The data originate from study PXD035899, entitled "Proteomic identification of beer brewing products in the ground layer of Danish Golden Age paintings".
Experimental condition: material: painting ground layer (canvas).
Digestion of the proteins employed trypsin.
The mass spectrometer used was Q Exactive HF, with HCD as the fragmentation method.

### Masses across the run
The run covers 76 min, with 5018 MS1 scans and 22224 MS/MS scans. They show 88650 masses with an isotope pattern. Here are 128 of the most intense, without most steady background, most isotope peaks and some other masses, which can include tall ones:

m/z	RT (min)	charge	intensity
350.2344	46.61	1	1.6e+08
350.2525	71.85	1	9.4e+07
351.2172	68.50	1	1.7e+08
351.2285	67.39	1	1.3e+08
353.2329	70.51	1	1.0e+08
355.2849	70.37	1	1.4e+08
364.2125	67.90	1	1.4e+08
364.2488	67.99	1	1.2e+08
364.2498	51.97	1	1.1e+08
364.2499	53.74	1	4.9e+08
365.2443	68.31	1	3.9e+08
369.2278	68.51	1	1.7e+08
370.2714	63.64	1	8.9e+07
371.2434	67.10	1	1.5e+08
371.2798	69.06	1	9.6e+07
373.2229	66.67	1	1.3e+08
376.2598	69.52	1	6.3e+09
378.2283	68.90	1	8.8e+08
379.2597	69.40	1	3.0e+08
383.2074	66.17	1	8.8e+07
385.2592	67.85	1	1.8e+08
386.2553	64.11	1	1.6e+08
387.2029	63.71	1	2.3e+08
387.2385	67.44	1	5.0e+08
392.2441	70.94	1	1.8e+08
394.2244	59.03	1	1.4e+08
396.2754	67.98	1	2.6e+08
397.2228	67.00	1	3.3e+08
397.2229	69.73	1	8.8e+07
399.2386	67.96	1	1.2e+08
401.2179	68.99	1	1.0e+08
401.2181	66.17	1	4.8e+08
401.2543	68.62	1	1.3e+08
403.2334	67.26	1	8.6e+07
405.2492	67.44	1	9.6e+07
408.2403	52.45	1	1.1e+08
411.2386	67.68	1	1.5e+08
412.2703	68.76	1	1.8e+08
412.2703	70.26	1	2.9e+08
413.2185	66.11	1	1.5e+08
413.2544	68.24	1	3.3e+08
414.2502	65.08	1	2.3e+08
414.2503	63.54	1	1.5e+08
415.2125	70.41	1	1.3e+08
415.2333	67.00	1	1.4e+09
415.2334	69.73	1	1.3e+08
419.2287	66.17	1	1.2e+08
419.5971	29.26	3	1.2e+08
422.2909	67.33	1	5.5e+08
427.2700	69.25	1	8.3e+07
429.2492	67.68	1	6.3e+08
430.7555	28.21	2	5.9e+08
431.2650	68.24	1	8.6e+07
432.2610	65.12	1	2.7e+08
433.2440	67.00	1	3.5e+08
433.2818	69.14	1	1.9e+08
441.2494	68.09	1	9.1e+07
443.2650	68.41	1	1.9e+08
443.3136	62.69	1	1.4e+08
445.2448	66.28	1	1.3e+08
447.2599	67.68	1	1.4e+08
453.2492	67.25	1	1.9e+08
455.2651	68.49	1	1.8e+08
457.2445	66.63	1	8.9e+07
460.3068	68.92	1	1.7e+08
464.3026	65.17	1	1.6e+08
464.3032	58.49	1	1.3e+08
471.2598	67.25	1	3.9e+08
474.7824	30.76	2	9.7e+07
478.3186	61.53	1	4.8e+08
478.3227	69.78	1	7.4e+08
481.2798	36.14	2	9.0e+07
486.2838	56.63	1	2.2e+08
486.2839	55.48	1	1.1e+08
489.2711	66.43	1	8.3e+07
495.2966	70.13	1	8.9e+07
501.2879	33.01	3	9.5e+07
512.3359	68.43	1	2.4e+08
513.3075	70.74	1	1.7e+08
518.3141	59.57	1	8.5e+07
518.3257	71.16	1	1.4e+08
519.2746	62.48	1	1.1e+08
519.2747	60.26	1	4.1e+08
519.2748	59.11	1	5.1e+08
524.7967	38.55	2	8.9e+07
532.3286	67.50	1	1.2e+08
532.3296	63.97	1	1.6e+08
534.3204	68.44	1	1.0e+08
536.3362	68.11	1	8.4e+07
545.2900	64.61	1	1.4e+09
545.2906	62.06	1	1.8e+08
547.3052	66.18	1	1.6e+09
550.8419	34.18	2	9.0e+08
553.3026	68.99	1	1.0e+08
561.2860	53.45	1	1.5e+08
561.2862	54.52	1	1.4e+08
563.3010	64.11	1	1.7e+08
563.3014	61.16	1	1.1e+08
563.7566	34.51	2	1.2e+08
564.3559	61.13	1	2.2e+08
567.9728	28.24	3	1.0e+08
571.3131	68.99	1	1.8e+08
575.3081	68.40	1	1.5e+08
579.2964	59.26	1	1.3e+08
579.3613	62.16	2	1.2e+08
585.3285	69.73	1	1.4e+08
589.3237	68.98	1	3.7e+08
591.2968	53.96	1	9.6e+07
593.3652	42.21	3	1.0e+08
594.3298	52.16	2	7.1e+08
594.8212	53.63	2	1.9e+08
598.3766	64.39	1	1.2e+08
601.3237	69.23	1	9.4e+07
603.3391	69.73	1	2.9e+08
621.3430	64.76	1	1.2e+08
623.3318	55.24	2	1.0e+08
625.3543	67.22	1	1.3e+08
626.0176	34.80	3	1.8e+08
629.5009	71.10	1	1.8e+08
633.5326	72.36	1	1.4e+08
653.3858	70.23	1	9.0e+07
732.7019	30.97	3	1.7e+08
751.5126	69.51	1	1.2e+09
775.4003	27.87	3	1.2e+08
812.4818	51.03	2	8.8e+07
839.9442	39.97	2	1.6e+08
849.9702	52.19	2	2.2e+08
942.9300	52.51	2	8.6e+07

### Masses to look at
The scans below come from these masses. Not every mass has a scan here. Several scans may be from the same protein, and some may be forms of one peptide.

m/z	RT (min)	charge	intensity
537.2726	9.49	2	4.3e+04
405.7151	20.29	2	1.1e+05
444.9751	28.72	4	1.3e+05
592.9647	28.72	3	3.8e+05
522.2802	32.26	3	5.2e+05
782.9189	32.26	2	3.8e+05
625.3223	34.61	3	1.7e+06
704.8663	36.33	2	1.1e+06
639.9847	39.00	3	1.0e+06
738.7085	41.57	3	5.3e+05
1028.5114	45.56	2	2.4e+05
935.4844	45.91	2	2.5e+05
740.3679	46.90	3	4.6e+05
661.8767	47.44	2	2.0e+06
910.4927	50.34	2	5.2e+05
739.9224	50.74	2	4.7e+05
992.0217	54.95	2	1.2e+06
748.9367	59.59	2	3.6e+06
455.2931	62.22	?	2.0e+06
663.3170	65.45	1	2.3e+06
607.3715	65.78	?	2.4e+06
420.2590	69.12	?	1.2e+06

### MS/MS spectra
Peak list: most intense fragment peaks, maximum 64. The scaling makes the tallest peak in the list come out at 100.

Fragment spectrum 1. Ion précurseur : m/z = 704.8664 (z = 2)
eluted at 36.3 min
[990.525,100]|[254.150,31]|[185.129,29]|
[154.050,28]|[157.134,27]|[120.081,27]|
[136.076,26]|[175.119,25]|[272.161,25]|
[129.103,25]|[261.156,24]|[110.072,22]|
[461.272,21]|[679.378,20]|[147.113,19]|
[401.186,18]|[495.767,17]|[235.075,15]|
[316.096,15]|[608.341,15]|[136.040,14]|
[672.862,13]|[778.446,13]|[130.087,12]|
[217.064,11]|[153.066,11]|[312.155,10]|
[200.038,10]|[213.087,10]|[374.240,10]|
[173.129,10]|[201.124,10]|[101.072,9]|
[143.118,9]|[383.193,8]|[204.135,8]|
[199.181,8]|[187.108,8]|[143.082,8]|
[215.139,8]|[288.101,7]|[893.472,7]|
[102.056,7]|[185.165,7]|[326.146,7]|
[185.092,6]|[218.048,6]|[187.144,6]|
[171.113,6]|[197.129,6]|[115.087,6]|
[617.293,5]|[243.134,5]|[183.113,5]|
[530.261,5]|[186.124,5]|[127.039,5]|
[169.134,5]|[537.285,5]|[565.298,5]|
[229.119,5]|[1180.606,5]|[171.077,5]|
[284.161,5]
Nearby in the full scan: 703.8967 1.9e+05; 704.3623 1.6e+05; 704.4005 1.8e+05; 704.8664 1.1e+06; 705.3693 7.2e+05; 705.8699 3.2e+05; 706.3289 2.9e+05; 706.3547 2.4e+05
Leading candidate: LASM(+15.99)PDVAFSIGGK (prob. 99%)
From: Peptidase A1 domain-containing protein (LOC123146008, A0A3B6QML0, Triticum aestivum)
Ions assigned:
990.53 → y10
254.15 → b3-H2O
185.13 → b2
157.13 → a2
120.08 → immonium F
272.16 → b3
129.10 → y1-H2O
261.16 → y3
461.27 → y5
679.38 → y7
147.11 → y1
401.19 → b4-H2O
495.77 → y10²⁺
235.08 → internal SM(+15.99)
608.34 → y6
672.86 → p-CH4SO²⁺
778.45 → y8
130.09 → y1-NH3
217.06 → internal SM(+15.99)-H2O
312.16 → internal PDV
213.09 → internal PD
374.24 → y4
173.13 → internal SI-CO
201.12 → internal SI
143.12 → internal VA-CO
383.19 → internal PDVA
204.14 → y2
187.11 → y2-NH3
893.47 → y9
185.09 → internal PD-CO
171.11 → internal VA
617.29 → internal PDVAFS
183.11 → internal SI-H2O
530.26 → internal PDVAF
186.12 → y2-H2O

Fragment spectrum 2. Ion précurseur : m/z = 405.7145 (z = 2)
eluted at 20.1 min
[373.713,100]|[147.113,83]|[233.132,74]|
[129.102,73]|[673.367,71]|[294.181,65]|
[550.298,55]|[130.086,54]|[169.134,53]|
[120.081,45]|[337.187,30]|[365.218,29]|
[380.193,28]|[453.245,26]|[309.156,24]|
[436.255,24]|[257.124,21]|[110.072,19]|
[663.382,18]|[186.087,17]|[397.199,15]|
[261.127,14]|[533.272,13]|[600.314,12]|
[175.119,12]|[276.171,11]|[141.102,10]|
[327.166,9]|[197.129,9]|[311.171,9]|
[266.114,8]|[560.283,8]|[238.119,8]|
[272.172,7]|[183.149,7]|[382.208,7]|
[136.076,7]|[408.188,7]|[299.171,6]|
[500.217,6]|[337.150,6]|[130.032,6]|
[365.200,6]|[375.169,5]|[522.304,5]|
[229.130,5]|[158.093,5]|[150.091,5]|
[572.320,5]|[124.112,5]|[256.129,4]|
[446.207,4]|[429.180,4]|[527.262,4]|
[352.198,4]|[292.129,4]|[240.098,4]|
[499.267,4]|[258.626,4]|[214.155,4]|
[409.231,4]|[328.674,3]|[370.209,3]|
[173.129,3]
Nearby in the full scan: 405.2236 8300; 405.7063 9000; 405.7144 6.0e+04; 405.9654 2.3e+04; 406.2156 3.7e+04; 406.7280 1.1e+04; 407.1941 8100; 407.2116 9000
Leading candidate: M(+15.99)LNAAFK (prob. 99%)
From: Protein ZPS1 (ZPS1, Q12512, Saccharomyces cerevisiae)
Ions assigned:
373.71 → p-CH4SO²⁺
147.11 → y1
233.13 → a2
129.10 → y1-H2O
294.18 → y2
550.30 → y5
130.09 → y1-NH3
120.08 → immonium F
365.22 → y3
453.25 → b5-CH4SO
436.26 → y4
257.12 → internal NAA
663.38 → y6
186.09 → internal NA
397.20 → p-NH3²⁺
261.13 → b2
533.27 → y5-NH3
600.31 → b6-CH4SO
276.17 → y2-H2O
197.13 → b2-CH4SO
311.17 → b3-CH4SO
382.21 → b4-CH4SO
299.17 → internal LNA
500.22 → b5-NH3
375.17 → b3
158.09 → internal NA-CO
446.21 → b4
429.18 → b4-NH3
370.21 → internal LNAA

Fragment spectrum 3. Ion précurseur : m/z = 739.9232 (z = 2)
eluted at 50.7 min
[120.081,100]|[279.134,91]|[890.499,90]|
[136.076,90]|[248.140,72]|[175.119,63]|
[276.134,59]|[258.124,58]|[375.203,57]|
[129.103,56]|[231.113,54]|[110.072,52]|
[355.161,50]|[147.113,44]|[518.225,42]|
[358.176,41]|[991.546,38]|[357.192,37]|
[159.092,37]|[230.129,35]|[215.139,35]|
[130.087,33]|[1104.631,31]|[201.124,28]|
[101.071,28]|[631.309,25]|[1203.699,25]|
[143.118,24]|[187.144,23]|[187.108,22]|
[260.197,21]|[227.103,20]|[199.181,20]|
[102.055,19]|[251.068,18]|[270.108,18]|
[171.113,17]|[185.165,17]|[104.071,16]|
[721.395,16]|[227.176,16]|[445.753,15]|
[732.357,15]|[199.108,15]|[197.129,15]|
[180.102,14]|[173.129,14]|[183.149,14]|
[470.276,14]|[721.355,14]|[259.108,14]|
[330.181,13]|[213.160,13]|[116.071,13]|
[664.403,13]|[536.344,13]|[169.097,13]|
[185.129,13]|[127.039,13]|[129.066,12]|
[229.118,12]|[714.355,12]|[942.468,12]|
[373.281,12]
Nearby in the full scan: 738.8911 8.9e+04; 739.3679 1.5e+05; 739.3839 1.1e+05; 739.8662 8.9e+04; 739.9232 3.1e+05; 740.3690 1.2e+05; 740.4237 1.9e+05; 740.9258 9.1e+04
Leading candidate: QFVLTPEQYILK (prob. 99%)
From: a variant or close relative of Peptidase A1 domain-containing protein (LOC123146008, A0A3B6QML0, Triticum aestivum)
Ions assigned:
120.08 → immonium F
890.50 → y7
136.08 → immonium Y
248.14 → a2
276.13 → b2
258.12 → b2-H2O
375.20 → b3
129.10 → y1-H2O
355.16 → internal PEQ
147.11 → y1
518.23 → internal PEQY
358.18 → b3-NH3
991.55 → y8
357.19 → b3-H2O
215.14 → internal LT
130.09 → y1-NH3
1104.63 → y9
101.07 → a1
631.31 → internal PEQYI
1203.70 → y10
187.14 → internal LT-CO
260.20 → y2
227.10 → internal PE
199.18 → internal IL-CO
102.06 → immonium E
171.11 → internal TP-CO
185.17 → internal VL-CO
227.18 → internal IL
445.75 → y7²⁺
199.11 → internal TP
197.13 → internal LT-H2O
470.28 → b4-H2O
259.11 → b2-NH3
213.16 → internal VL
664.40 → y5
536.34 → y4
373.28 → y3

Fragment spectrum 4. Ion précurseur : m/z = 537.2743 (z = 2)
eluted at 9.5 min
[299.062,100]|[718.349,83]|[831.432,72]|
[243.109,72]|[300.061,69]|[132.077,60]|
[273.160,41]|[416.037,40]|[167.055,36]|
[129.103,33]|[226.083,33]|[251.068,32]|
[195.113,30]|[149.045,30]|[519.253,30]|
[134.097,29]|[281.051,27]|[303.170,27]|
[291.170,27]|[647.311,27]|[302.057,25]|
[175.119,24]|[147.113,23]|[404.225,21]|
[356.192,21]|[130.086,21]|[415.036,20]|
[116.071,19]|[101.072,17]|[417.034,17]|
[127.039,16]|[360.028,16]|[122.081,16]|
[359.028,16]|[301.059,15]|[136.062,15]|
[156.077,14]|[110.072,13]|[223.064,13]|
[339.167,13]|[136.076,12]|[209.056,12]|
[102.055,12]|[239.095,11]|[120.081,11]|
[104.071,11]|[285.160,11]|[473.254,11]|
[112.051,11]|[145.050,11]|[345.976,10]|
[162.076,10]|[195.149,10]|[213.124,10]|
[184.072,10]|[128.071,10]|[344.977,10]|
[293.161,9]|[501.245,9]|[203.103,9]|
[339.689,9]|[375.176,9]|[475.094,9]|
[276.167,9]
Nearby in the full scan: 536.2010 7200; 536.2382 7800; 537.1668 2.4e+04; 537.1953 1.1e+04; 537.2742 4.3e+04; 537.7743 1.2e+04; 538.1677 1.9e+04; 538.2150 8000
Leading candidate: NQLAQDQTR (prob. 99%)
From: Peptidase A1 domain-containing protein (LOC123146008, A0A3B6QML0, Triticum aestivum)
Ions assigned:
718.35 → y6
831.43 → y7
243.11 → b2
226.08 → b2-NH3
519.25 → y4
647.31 → y5
175.12 → y1
404.23 → y3
356.19 → b3
101.07 → immonium Q
339.17 → b3-NH3
501.25 → y4-H2O
276.17 → y2

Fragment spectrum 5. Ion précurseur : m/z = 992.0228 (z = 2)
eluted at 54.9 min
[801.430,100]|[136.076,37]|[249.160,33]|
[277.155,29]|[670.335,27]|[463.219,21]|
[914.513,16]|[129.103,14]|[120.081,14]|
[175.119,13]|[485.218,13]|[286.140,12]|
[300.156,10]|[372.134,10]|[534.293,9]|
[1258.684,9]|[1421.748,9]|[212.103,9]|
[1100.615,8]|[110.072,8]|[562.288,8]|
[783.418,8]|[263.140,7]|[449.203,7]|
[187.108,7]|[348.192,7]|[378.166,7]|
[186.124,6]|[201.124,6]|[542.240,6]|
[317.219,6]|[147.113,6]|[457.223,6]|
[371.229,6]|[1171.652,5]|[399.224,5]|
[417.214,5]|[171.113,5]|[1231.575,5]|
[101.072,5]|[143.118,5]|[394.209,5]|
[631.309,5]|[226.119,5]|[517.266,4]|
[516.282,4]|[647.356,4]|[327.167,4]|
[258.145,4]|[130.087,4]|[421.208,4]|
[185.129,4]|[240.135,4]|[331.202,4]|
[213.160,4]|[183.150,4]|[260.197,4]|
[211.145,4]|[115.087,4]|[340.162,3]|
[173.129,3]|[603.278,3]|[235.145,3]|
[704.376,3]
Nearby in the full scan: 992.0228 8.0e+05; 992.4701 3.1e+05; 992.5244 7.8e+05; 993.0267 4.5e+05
Leading candidate: YLADVYSASVIPGGC(+57.02)LGKL (prob. 99%)
From: a variant or close relative of Protein ZPS1 (ZPS1, Q12512, Saccharomyces cerevisiae)
Ions assigned:
801.43 → y8
136.08 → immonium Y
249.16 → a2
277.16 → b2
463.22 → b4
914.51 → y9
485.22 → internal PGGC(+57.02)L
286.14 → internal ADV
300.16 → internal LAD
372.13 → internal PGGC(+57.02)
534.29 → a5
1258.68 → y13
1421.75 → y14
212.10 → internal PGG
1100.62 → y11
562.29 → b5
263.14 → internal VY
449.20 → internal ADVY
187.11 → internal SV
348.19 → b3
378.17 → internal DVY
186.12 → internal GK
542.24 → internal PGGC(+57.02)LG
317.22 → y3
371.23 → internal ASVI
1171.65 → y12
399.22 → internal LADV
171.11 → internal LG
143.12 → internal LG-CO
647.36 → y6
258.15 → internal ASV
421.21 → internal VYSA
185.13 → internal LA
240.14 → internal ASV-H2O
213.16 → internal VI
183.15 → internal IP-CO
260.20 → y2
211.15 → internal IP
235.15 → internal VY-CO
704.38 → y7

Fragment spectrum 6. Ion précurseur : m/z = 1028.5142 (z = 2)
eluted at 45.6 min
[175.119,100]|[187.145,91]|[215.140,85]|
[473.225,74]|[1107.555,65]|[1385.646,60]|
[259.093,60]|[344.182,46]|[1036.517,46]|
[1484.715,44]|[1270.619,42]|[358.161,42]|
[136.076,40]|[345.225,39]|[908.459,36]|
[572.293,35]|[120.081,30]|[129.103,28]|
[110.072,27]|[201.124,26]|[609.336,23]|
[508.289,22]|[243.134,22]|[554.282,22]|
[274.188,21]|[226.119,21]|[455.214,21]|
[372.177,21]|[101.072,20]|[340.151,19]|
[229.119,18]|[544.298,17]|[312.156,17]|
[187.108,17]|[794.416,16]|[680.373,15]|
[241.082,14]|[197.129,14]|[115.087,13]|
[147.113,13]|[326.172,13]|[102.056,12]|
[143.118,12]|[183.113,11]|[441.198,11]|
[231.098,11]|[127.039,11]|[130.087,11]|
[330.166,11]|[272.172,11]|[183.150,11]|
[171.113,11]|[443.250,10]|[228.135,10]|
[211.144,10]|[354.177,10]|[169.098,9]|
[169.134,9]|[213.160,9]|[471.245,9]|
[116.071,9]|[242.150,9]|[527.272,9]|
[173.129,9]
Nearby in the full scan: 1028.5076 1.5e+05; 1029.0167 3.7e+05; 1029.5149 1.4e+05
Leading candidate: TLEEVVDYAQNNATYAVR (prob. 99%)
From: a variant or close relative of Protein ZPS1 (ZPS1, Q12512, Saccharomyces cerevisiae)
Ions assigned:
175.12 → y1
187.15 → a2
215.14 → b2
473.23 → b4
1107.56 → y10
1385.65 → y12
259.09 → internal EE
344.18 → b3
1036.52 → y9
1484.72 → y13
1270.62 → y11
358.16 → internal EEV
136.08 → immonium Y
345.23 → y3
908.46 → y8
572.29 → b5
201.12 → internal EV-CO
609.34 → y5
508.29 → y4
243.13 → internal LE
554.28 → y10²⁺
274.19 → y2
455.21 → b4-H2O
372.18 → internal LEE
101.07 → immonium Q
340.15 → internal EEV-H2O
229.12 → internal EV
544.30 → a5
794.42 → y7
680.37 → y6
241.08 → internal EE-H2O
197.13 → b2-H2O
326.17 → b3-H2O
102.06 → immonium E
143.12 → internal AV-CO
231.10 → internal EE-CO
171.11 → internal AV
471.25 → internal LEEV

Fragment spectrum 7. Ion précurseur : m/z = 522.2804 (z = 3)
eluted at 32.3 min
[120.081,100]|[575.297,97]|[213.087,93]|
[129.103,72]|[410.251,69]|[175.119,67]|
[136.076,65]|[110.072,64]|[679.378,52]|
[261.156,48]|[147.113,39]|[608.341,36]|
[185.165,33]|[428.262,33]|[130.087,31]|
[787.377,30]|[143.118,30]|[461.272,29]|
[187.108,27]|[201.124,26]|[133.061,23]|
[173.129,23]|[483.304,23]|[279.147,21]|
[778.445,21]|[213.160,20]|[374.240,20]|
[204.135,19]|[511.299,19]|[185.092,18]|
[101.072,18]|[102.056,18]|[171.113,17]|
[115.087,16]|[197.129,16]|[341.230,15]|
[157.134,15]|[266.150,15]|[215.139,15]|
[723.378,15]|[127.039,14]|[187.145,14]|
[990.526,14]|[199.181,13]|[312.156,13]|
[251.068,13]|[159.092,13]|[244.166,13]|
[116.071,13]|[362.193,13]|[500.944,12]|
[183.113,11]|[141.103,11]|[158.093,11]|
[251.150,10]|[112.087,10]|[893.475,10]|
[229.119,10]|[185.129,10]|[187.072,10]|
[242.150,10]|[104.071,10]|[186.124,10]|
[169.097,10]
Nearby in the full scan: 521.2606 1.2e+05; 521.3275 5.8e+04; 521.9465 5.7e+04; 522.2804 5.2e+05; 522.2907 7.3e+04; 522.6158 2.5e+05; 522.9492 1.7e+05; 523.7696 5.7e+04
Against scan 1, this peptide measures about 156.10 Da heavier. The peaks in common include scan 1's y3, y4, y5, y6, y7, y8, y9 and y10. Shifted by that mass: scan 1's b2 to 341.23 (b3 here), b3 to 428.26 (b4 here).
Leading candidate: RLASM(+15.99)PDVAFSIGGK (prob. 99%)
From: Peptidase A1 domain-containing protein (LOC123146008, A0A3B6QML0, Triticum aestivum)
Ions assigned:
120.08 → immonium F
575.30 → b5
213.09 → internal PD
129.10 → y1-H2O
410.25 → b4-H2O
679.38 → y7
261.16 → y3
147.11 → y1
608.34 → y6
428.26 → b4
130.09 → y1-NH3
787.38 → b7
143.12 → internal VA-CO
461.27 → y5
187.11 → y2-NH3
201.12 → internal SI
173.13 → internal SI-CO
279.15 → b5-H2O²⁺
778.45 → y8
374.24 → y4
204.14 → y2
511.30 → b5-CH4SO
185.09 → internal PD-CO
171.11 → internal VA
341.23 → b3
157.13 → internal LA-CO
723.38 → b7-CH4SO
990.53 → y10
312.16 → internal PDV
500.94 → p-CH4SO³⁺
183.11 → internal SI-H2O
112.09 → immonium R-NH3
893.48 → y9
185.13 → internal LA
186.12 → y2-H2O

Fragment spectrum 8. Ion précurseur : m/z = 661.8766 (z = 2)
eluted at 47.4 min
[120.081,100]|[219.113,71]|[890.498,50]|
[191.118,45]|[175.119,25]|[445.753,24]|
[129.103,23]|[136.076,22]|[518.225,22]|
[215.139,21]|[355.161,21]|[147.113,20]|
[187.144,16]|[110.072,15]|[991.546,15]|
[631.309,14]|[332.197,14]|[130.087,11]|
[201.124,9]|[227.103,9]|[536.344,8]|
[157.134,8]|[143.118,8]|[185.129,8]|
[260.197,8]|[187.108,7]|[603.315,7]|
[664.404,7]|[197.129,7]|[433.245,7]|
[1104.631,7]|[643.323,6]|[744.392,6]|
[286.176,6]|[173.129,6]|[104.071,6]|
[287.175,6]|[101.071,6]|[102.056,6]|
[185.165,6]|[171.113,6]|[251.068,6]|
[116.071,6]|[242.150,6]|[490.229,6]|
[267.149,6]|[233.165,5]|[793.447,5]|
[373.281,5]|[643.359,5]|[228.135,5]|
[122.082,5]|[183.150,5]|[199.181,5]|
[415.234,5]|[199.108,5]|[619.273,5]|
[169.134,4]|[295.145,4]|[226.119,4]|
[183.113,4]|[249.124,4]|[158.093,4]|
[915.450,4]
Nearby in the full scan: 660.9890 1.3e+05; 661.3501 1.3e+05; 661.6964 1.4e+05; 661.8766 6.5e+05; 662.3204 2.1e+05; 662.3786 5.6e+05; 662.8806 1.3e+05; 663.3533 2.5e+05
Leading candidate: FALTPEQYILK (prob. 99%)
From: Peptidase A1 domain-containing protein (LOC123146008, A0A3B6QML0, Triticum aestivum)
Ions assigned:
120.08 → immonium F
219.11 → b2
890.50 → y7
191.12 → a2
445.75 → y7²⁺
129.10 → y1-H2O
136.08 → immonium Y
518.23 → internal PEQY
215.14 → internal LT
355.16 → internal PEQ
147.11 → y1
187.14 → internal LT-CO
991.55 → y8
631.31 → internal PEQYI
332.20 → b3
130.09 → y1-NH3
227.10 → internal PE
536.34 → y4
157.13 → internal AL-CO
185.13 → internal AL
260.20 → y2
664.40 → y5
197.13 → internal LT-H2O
433.25 → b4
1104.63 → y9
744.39 → internal PEQYIL
286.18 → internal ALT
101.07 → immonium Q
102.06 → immonium E
171.11 → internal TP-CO
793.45 → y6
373.28 → y3
415.23 → b4-H2O
199.11 → internal TP

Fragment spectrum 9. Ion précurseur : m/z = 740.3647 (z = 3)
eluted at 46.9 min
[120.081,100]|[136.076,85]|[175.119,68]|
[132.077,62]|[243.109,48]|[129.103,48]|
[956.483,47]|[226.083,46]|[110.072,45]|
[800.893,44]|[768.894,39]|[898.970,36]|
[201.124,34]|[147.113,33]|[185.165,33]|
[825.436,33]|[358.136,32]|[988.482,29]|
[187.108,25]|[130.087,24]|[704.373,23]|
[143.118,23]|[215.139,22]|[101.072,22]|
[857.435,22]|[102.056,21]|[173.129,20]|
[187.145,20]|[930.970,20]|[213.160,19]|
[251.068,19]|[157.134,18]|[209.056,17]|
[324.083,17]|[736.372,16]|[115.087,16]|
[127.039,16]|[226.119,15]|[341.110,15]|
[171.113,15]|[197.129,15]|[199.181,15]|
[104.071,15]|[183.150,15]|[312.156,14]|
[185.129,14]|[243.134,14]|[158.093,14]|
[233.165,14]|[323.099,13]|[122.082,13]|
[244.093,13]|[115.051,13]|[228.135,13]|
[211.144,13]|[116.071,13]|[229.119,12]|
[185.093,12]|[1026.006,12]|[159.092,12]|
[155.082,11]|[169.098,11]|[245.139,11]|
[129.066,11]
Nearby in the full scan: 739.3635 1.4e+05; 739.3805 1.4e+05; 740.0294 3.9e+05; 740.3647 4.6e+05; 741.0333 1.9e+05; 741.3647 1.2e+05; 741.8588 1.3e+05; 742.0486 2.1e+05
Leading candidate: NQDFIEATREPSITFM(+15.99)FR picked at isotope +1 (prob. 85%)
From: Peptidase A1 domain-containing protein (LOC123146008, A0A3B6QML0, Triticum aestivum)
Ions assigned:
120.08 → immonium F
175.12 → y1
243.11 → b2
956.48 → y16-CH4SO²⁺
226.08 → b2-NH3
800.89 → y13²⁺
768.89 → y13-CH4SO²⁺
898.97 → y15-CH4SO²⁺
825.44 → y14-CH4SO²⁺
358.14 → b3
988.48 → y16²⁺
704.37 → y12-CH4SO²⁺
101.07 → immonium Q
857.44 → y14²⁺
102.06 → immonium E
930.97 → y15²⁺
736.37 → y12²⁺
341.11 → b3-NH3
158.09 → y1-NH3

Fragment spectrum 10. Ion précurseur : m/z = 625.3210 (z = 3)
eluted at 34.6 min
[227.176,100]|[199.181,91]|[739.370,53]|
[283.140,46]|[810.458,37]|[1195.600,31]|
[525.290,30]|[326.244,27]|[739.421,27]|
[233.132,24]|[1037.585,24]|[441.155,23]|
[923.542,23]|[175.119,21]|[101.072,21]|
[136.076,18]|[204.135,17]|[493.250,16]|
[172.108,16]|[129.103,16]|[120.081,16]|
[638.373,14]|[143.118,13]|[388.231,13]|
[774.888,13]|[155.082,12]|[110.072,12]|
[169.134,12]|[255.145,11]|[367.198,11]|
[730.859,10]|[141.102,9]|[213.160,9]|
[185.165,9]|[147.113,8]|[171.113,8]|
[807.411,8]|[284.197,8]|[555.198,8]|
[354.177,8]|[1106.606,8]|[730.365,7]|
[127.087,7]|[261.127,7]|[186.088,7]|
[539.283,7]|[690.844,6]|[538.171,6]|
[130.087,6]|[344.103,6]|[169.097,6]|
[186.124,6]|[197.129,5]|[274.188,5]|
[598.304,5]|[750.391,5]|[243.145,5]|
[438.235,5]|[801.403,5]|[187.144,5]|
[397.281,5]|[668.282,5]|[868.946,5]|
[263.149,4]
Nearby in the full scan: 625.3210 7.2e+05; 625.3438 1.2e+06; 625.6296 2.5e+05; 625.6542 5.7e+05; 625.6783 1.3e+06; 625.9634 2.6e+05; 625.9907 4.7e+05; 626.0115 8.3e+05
Leading candidate: M(+15.99)LNAAFK(+14.02)DTAEITAYGK (prob. 30%)
From: Protein ZPS1 (ZPS1, Q12512, Saccharomyces cerevisiae), if the peptide is right
Ions assigned:
233.13 → a2
136.08 → immonium Y
204.14 → y2
129.10 → y1-H2O
120.08 → immonium F
367.20 → y3
147.11 → y1
807.41 → y15²⁺
261.13 → b2
539.28 → y5
130.09 → y1-NH3
186.12 → y2-H2O
197.13 → b2-CH4SO
750.39 → y14²⁺
438.24 → y4

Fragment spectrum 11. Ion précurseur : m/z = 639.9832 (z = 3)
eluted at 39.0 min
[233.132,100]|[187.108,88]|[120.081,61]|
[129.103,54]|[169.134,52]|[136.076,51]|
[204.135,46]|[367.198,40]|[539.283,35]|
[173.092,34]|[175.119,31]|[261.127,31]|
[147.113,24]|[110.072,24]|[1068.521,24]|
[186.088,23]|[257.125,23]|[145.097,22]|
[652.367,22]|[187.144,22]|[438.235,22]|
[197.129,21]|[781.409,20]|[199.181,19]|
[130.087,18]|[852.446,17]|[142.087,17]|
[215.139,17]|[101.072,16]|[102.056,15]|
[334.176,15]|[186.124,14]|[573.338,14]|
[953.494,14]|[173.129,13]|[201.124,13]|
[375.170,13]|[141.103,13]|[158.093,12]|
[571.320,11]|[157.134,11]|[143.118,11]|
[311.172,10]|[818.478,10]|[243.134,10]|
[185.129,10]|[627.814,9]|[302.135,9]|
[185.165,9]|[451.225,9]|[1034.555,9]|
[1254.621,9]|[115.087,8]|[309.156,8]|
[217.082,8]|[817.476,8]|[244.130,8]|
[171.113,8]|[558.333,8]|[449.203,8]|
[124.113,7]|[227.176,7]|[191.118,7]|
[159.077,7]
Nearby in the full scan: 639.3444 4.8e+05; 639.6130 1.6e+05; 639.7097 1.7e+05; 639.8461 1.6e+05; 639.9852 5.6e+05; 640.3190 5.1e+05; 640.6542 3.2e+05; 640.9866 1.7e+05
Compared with scan 2, the neutral mass is about 1107.51 Da heavier. Shared peaks include scan 2's b2, b3 and y1.
Leading candidate: M(+15.99)LNAAFK(+58.01)DTAEITAYGK (prob. 75%)
From: Protein ZPS1 (ZPS1, Q12512, Saccharomyces cerevisiae), if the peptide is right
Ions assigned:
233.13 → a2
187.11 → y2-NH3
120.08 → immonium F
129.10 → y1-H2O
136.08 → immonium Y
204.14 → y2
367.20 → y3
539.28 → y5
173.09 → internal TA
261.13 → b2
147.11 → y1
1068.52 → y10
186.09 → internal NA
257.13 → internal NAA
145.10 → internal TA-CO
652.37 → y6
187.14 → internal IT-CO
438.24 → y4
197.13 → b2-CH4SO
781.41 → y7
130.09 → y1-NH3
852.45 → y8
215.14 → internal IT
102.06 → immonium E
334.18 → internal FK(+58.01)
186.12 → y2-H2O
953.49 → y9
375.17 → b3
158.09 → internal NA-CO
311.17 → b3-CH4SO
243.13 → internal EI
627.81 → y11²⁺
302.14 → internal K(+58.01)D
1254.62 → y11
217.08 → internal DT
449.20 → internal FK(+58.01)D

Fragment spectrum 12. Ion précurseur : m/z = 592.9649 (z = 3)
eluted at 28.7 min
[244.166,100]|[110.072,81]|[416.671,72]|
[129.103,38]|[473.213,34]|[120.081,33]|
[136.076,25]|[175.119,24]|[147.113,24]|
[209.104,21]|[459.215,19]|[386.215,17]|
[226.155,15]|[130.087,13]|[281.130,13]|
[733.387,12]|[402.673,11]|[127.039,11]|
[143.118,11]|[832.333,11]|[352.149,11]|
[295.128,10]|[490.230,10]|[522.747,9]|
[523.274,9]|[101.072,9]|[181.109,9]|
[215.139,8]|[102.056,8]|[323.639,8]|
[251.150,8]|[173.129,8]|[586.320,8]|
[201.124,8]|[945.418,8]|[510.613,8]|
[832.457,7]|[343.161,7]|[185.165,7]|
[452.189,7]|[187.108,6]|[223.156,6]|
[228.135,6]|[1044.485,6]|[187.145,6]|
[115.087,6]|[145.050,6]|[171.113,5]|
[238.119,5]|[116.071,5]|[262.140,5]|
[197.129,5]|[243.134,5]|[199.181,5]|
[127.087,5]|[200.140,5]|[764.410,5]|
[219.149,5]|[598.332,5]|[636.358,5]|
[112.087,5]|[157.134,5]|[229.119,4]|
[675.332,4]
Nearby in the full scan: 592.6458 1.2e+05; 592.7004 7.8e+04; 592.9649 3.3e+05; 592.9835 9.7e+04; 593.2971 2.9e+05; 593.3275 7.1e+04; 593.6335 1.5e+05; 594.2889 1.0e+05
Leading candidate: HAGEGHGGEIVFGGIDPK (prob. 99%)
From: Peptidase A1 domain-containing protein (LOC123146008, A0A3B6QML0, Triticum aestivum)
Ions assigned:
244.17 → y2
110.07 → immonium H
416.67 → b9²⁺
129.10 → y1-H2O
473.21 → b10²⁺
120.08 → immonium F
147.11 → y1
209.10 → b2
226.16 → y2-H2O
130.09 → y1-NH3
733.39 → y7
143.12 → internal GI-CO
832.33 → b9
352.15 → b8²⁺
295.13 → b6²⁺
522.75 → b11²⁺
181.11 → a2
215.14 → internal EI-CO
102.06 → immonium E
323.64 → b7²⁺
586.32 → y6
201.12 → internal ID-CO
945.42 → b10
832.46 → y8
343.16 → internal GGID
452.19 → b5
228.14 → internal GGI
1044.49 → b11
171.11 → internal GI
243.13 → internal EI
229.12 → internal ID

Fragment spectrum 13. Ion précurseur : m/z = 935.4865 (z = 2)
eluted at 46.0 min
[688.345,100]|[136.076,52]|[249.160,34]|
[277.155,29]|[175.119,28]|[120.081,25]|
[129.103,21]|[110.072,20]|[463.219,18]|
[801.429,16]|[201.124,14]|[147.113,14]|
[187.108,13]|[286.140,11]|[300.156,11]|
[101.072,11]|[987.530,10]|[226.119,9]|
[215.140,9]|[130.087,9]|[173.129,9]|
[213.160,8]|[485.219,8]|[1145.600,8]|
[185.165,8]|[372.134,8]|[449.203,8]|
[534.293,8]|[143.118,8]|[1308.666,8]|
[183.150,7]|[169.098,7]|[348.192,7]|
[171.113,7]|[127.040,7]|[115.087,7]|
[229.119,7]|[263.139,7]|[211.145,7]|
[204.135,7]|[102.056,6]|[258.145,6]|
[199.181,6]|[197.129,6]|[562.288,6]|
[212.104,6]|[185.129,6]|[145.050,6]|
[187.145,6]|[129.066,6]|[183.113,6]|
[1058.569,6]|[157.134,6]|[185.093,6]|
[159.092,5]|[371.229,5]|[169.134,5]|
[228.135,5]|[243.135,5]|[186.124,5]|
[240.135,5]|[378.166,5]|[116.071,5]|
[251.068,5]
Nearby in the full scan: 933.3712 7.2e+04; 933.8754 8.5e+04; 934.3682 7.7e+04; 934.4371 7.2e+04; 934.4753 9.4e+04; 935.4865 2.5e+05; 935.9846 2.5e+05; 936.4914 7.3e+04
Relative to scan 5, this peptide measures about 113.07 Da lighter. Shared peaks include scan 5's b2, b3, b4 and b5. Moved by the same mass: scan 5's y8 to 688.35 (y7 here), y9 to 801.43 (y8 here), y11 to 987.53 (y10 here), y12 to 1058.57 (y11 here), y13 to 1145.60 (y12 here).
Leading candidate: YLADVYSASVIPGGC(+57.02)LGK (prob. 90%)
From: a variant or close relative of Protein ZPS1 (ZPS1, Q12512, Saccharomyces cerevisiae)
Ions assigned:
688.35 → y7
136.08 → immonium Y
249.16 → a2
277.16 → b2
129.10 → y1-H2O
463.22 → b4
801.43 → y8
147.11 → y1
187.11 → y2-NH3
286.14 → internal ADV
300.16 → internal LAD
987.53 → y10
130.09 → y1-NH3
213.16 → internal VI
485.22 → internal PGGC(+57.02)L
1145.60 → y12
185.17 → internal VI-CO
372.13 → internal PGGC(+57.02)
449.20 → internal ADVY
534.29 → a5
143.12 → internal LG-CO
1308.67 → y13
183.15 → internal IP-CO
348.19 → b3
171.11 → internal LG
263.14 → internal VY
211.15 → internal IP
204.14 → y2
258.15 → internal ASV
562.29 → b5
212.10 → internal PGG
185.13 → internal LA
1058.57 → y11
157.13 → internal LA-CO
371.23 → internal ASVI
186.12 → y2-H2O
240.14 → internal ASV-H2O
378.17 → internal DVY

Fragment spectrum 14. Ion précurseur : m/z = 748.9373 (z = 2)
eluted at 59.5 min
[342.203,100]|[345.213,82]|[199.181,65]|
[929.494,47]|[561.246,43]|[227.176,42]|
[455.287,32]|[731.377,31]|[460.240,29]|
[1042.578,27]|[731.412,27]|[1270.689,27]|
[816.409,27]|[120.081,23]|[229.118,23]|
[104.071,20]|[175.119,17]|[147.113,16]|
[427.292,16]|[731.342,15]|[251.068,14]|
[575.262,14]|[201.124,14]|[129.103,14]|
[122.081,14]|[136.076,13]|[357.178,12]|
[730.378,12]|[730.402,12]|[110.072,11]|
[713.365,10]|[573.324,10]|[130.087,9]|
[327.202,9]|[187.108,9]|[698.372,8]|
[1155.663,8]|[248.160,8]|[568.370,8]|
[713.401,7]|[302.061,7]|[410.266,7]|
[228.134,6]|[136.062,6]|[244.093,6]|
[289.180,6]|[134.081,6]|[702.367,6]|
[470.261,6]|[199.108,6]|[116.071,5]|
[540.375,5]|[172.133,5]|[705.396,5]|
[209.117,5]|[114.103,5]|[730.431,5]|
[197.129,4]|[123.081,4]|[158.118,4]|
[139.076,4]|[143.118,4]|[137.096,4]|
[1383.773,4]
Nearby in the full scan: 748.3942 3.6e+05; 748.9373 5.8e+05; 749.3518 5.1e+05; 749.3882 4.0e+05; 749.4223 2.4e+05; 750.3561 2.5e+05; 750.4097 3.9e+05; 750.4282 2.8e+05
Leading candidate: ILDLLLNEIDPTK (prob. 99%)
From: Peptidase A1 domain-containing protein (LOC123146008, A0A3B6QML0, Triticum aestivum)
Ions assigned:
342.20 → b3
345.21 → y3
199.18 → a2
929.49 → y8
227.18 → b2
455.29 → b4
460.24 → y4
1042.58 → y9
1270.69 → y11
816.41 → y7
229.12 → internal LD
147.11 → y1
427.29 → a4
201.12 → internal LD-CO
129.10 → y1-H2O
357.18 → internal LNE
573.32 → y5
130.09 → y1-NH3
327.20 → y3-H2O
1155.66 → y10
248.16 → y2
568.37 → b5
228.13 → internal LN
244.09 → internal NE
702.37 → y6
470.26 → internal LLNE
199.11 → internal PT
540.38 → a5
1383.77 → y12

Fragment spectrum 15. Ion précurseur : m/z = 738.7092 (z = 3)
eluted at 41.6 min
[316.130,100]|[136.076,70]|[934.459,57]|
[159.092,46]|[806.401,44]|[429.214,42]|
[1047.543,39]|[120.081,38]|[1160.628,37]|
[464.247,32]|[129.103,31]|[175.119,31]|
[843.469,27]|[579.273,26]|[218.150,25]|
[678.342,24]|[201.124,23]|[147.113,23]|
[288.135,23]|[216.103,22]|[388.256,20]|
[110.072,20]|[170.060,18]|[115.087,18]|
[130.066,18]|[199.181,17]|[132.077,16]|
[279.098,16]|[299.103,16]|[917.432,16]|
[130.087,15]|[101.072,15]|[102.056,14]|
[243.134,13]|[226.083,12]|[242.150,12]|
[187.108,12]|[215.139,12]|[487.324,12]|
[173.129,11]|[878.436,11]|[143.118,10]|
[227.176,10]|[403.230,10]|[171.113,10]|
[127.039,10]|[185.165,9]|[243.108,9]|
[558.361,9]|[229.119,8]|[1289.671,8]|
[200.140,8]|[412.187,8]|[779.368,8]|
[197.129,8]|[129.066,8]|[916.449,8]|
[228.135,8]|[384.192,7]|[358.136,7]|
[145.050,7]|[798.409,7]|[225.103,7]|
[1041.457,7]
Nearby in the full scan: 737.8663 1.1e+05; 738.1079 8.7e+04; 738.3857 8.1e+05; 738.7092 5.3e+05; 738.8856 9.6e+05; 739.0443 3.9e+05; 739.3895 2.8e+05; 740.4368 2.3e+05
Leading candidate: NQDFIEATREPSITFM(+15.99)VAK picked at isotope +1 (prob. 90%)
From: a variant or close relative of Peptidase A1 domain-containing protein (LOC123146008, A0A3B6QML0, Triticum aestivum)
Ions assigned:
120.08 → immonium F
129.10 → y1-H2O
218.15 → y2
201.12 → y2-NH3
147.11 → y1
130.09 → y1-NH3
101.07 → immonium Q
102.06 → immonium E
226.08 → b2-NH3
243.11 → b2
200.14 → y2-H2O
358.14 → b3
798.41 → y14²⁺

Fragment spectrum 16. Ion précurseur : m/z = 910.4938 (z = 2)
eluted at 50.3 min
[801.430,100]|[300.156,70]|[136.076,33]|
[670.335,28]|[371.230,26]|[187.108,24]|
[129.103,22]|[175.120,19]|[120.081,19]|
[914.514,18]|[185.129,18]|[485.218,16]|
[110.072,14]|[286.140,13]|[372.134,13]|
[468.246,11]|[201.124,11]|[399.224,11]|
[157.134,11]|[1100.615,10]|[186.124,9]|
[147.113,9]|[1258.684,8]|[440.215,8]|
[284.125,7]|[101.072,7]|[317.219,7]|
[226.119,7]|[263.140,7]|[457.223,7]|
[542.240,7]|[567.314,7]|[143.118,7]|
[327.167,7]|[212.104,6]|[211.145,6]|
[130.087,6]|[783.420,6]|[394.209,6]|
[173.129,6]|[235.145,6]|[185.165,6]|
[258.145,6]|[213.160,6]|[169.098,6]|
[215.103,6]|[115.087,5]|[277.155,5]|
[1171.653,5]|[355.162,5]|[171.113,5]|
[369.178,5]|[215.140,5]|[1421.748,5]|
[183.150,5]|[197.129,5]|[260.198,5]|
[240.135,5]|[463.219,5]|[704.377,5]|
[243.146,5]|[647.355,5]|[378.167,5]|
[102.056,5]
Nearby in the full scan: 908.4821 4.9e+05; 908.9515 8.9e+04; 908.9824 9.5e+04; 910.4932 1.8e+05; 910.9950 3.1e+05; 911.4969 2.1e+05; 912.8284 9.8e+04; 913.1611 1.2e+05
Compared with scan 5, this peptide measures about 163.06 Da lighter. Recurring here: that scan's y6, y7, y8, y9, y11, y12, y13 and y14. Moved by the same mass: that scan's b3 to 185.13 (b2 here), b4 to 300.16 (b3 here), b5 to 399.22 (b4 here).
Leading candidate: LADVYSASVIPGGC(+57.02)LGKL (prob. 99%)
From: a variant or close relative of Protein ZPS1 (ZPS1, Q12512, Saccharomyces cerevisiae)
Ions assigned:
801.43 → y8
300.16 → b3
136.08 → immonium Y
371.23 → a4
187.11 → internal SV
914.51 → y9
185.13 → b2
485.22 → internal PGGC(+57.02)L
286.14 → internal ADV
372.13 → internal PGGC(+57.02)
399.22 → b4
157.13 → a2
1100.62 → y11
186.12 → internal GK
1258.68 → y13
317.22 → y3
263.14 → internal VY
542.24 → internal PGGC(+57.02)LG
143.12 → internal LG-CO
212.10 → internal PGG
211.15 → internal IP
235.15 → internal VY-CO
185.17 → internal VI-CO
258.15 → internal ASV
213.16 → internal VI
169.10 → internal SV-H2O
215.10 → internal DV
1171.65 → y12
171.11 → internal LG
1421.75 → y14
183.15 → internal IP-CO
260.20 → y2
240.14 → internal ASV-H2O
704.38 → y7
647.36 → y6
378.17 → internal DVY

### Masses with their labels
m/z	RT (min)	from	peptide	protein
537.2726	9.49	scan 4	NQLAQDQTR	Peptidase A1 domain-containing protein (A0A3B6QML0)
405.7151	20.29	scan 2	M(+15.99)LNAAFK	ZPS1
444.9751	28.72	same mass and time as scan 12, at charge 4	HAGEGHGGEIVFGGIDPK	Peptidase A1 domain-containing protein (A0A3B6QML0)
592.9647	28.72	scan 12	HAGEGHGGEIVFGGIDPK	Peptidase A1 domain-containing protein (A0A3B6QML0)
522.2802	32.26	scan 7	RLASM(+15.99)PDVAFSIGGK	Peptidase A1 domain-containing protein (A0A3B6QML0)
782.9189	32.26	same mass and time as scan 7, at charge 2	RLASM(+15.99)PDVAFSIGGK	Peptidase A1 domain-containing protein (A0A3B6QML0)
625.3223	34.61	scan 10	M(+15.99)LNAAFK(+14.02)DTAEITAYGK (only a guess)	ZPS1, if the peptide is right
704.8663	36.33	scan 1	LASM(+15.99)PDVAFSIGGK	Peptidase A1 domain-containing protein (A0A3B6QML0)
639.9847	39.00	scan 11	M(+15.99)LNAAFK(+58.01)DTAEITAYGK (uncertain)	ZPS1, if the peptide is right
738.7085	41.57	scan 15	NQDFIEATREPSITFM(+15.99)VAK picked at isotope +1	a variant or close relative of Peptidase A1 domain-containing protein (A0A3B6QML0)
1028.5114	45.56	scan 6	TLEEVVDYAQNNATYAVR	a variant or close relative of ZPS1
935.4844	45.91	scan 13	YLADVYSASVIPGGC(+57.02)LGK	a variant or close relative of ZPS1
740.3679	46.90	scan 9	NQDFIEATREPSITFM(+15.99)FR picked at isotope +1	Peptidase A1 domain-containing protein (A0A3B6QML0)
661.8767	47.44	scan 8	FALTPEQYILK	Peptidase A1 domain-containing protein (A0A3B6QML0)
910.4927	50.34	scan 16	LADVYSASVIPGGC(+57.02)LGKL	a variant or close relative of ZPS1
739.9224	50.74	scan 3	QFVLTPEQYILK	a variant or close relative of Peptidase A1 domain-containing protein (A0A3B6QML0)
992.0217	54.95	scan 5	YLADVYSASVIPGGC(+57.02)LGKL	a variant or close relative of ZPS1
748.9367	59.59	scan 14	ILDLLLNEIDPTK	Peptidase A1 domain-containing protein (A0A3B6QML0)
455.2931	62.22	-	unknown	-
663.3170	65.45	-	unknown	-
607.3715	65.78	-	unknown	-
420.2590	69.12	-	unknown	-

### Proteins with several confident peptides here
- Scans 1, 3, 4, 7, 8, 9, 12, 14 and 15: 9 peptides of Peptidase A1 domain-containing protein (LOC123146008, A0A3B6QML0, Triticum aestivum) or of its close relatives.
- Scans 2, 5, 6, 13 and 16: 5 peptides of Protein ZPS1 (ZPS1, Q12512, Saccharomyces cerevisiae) or of its close relatives. Scans 10 and 11 may belong here too.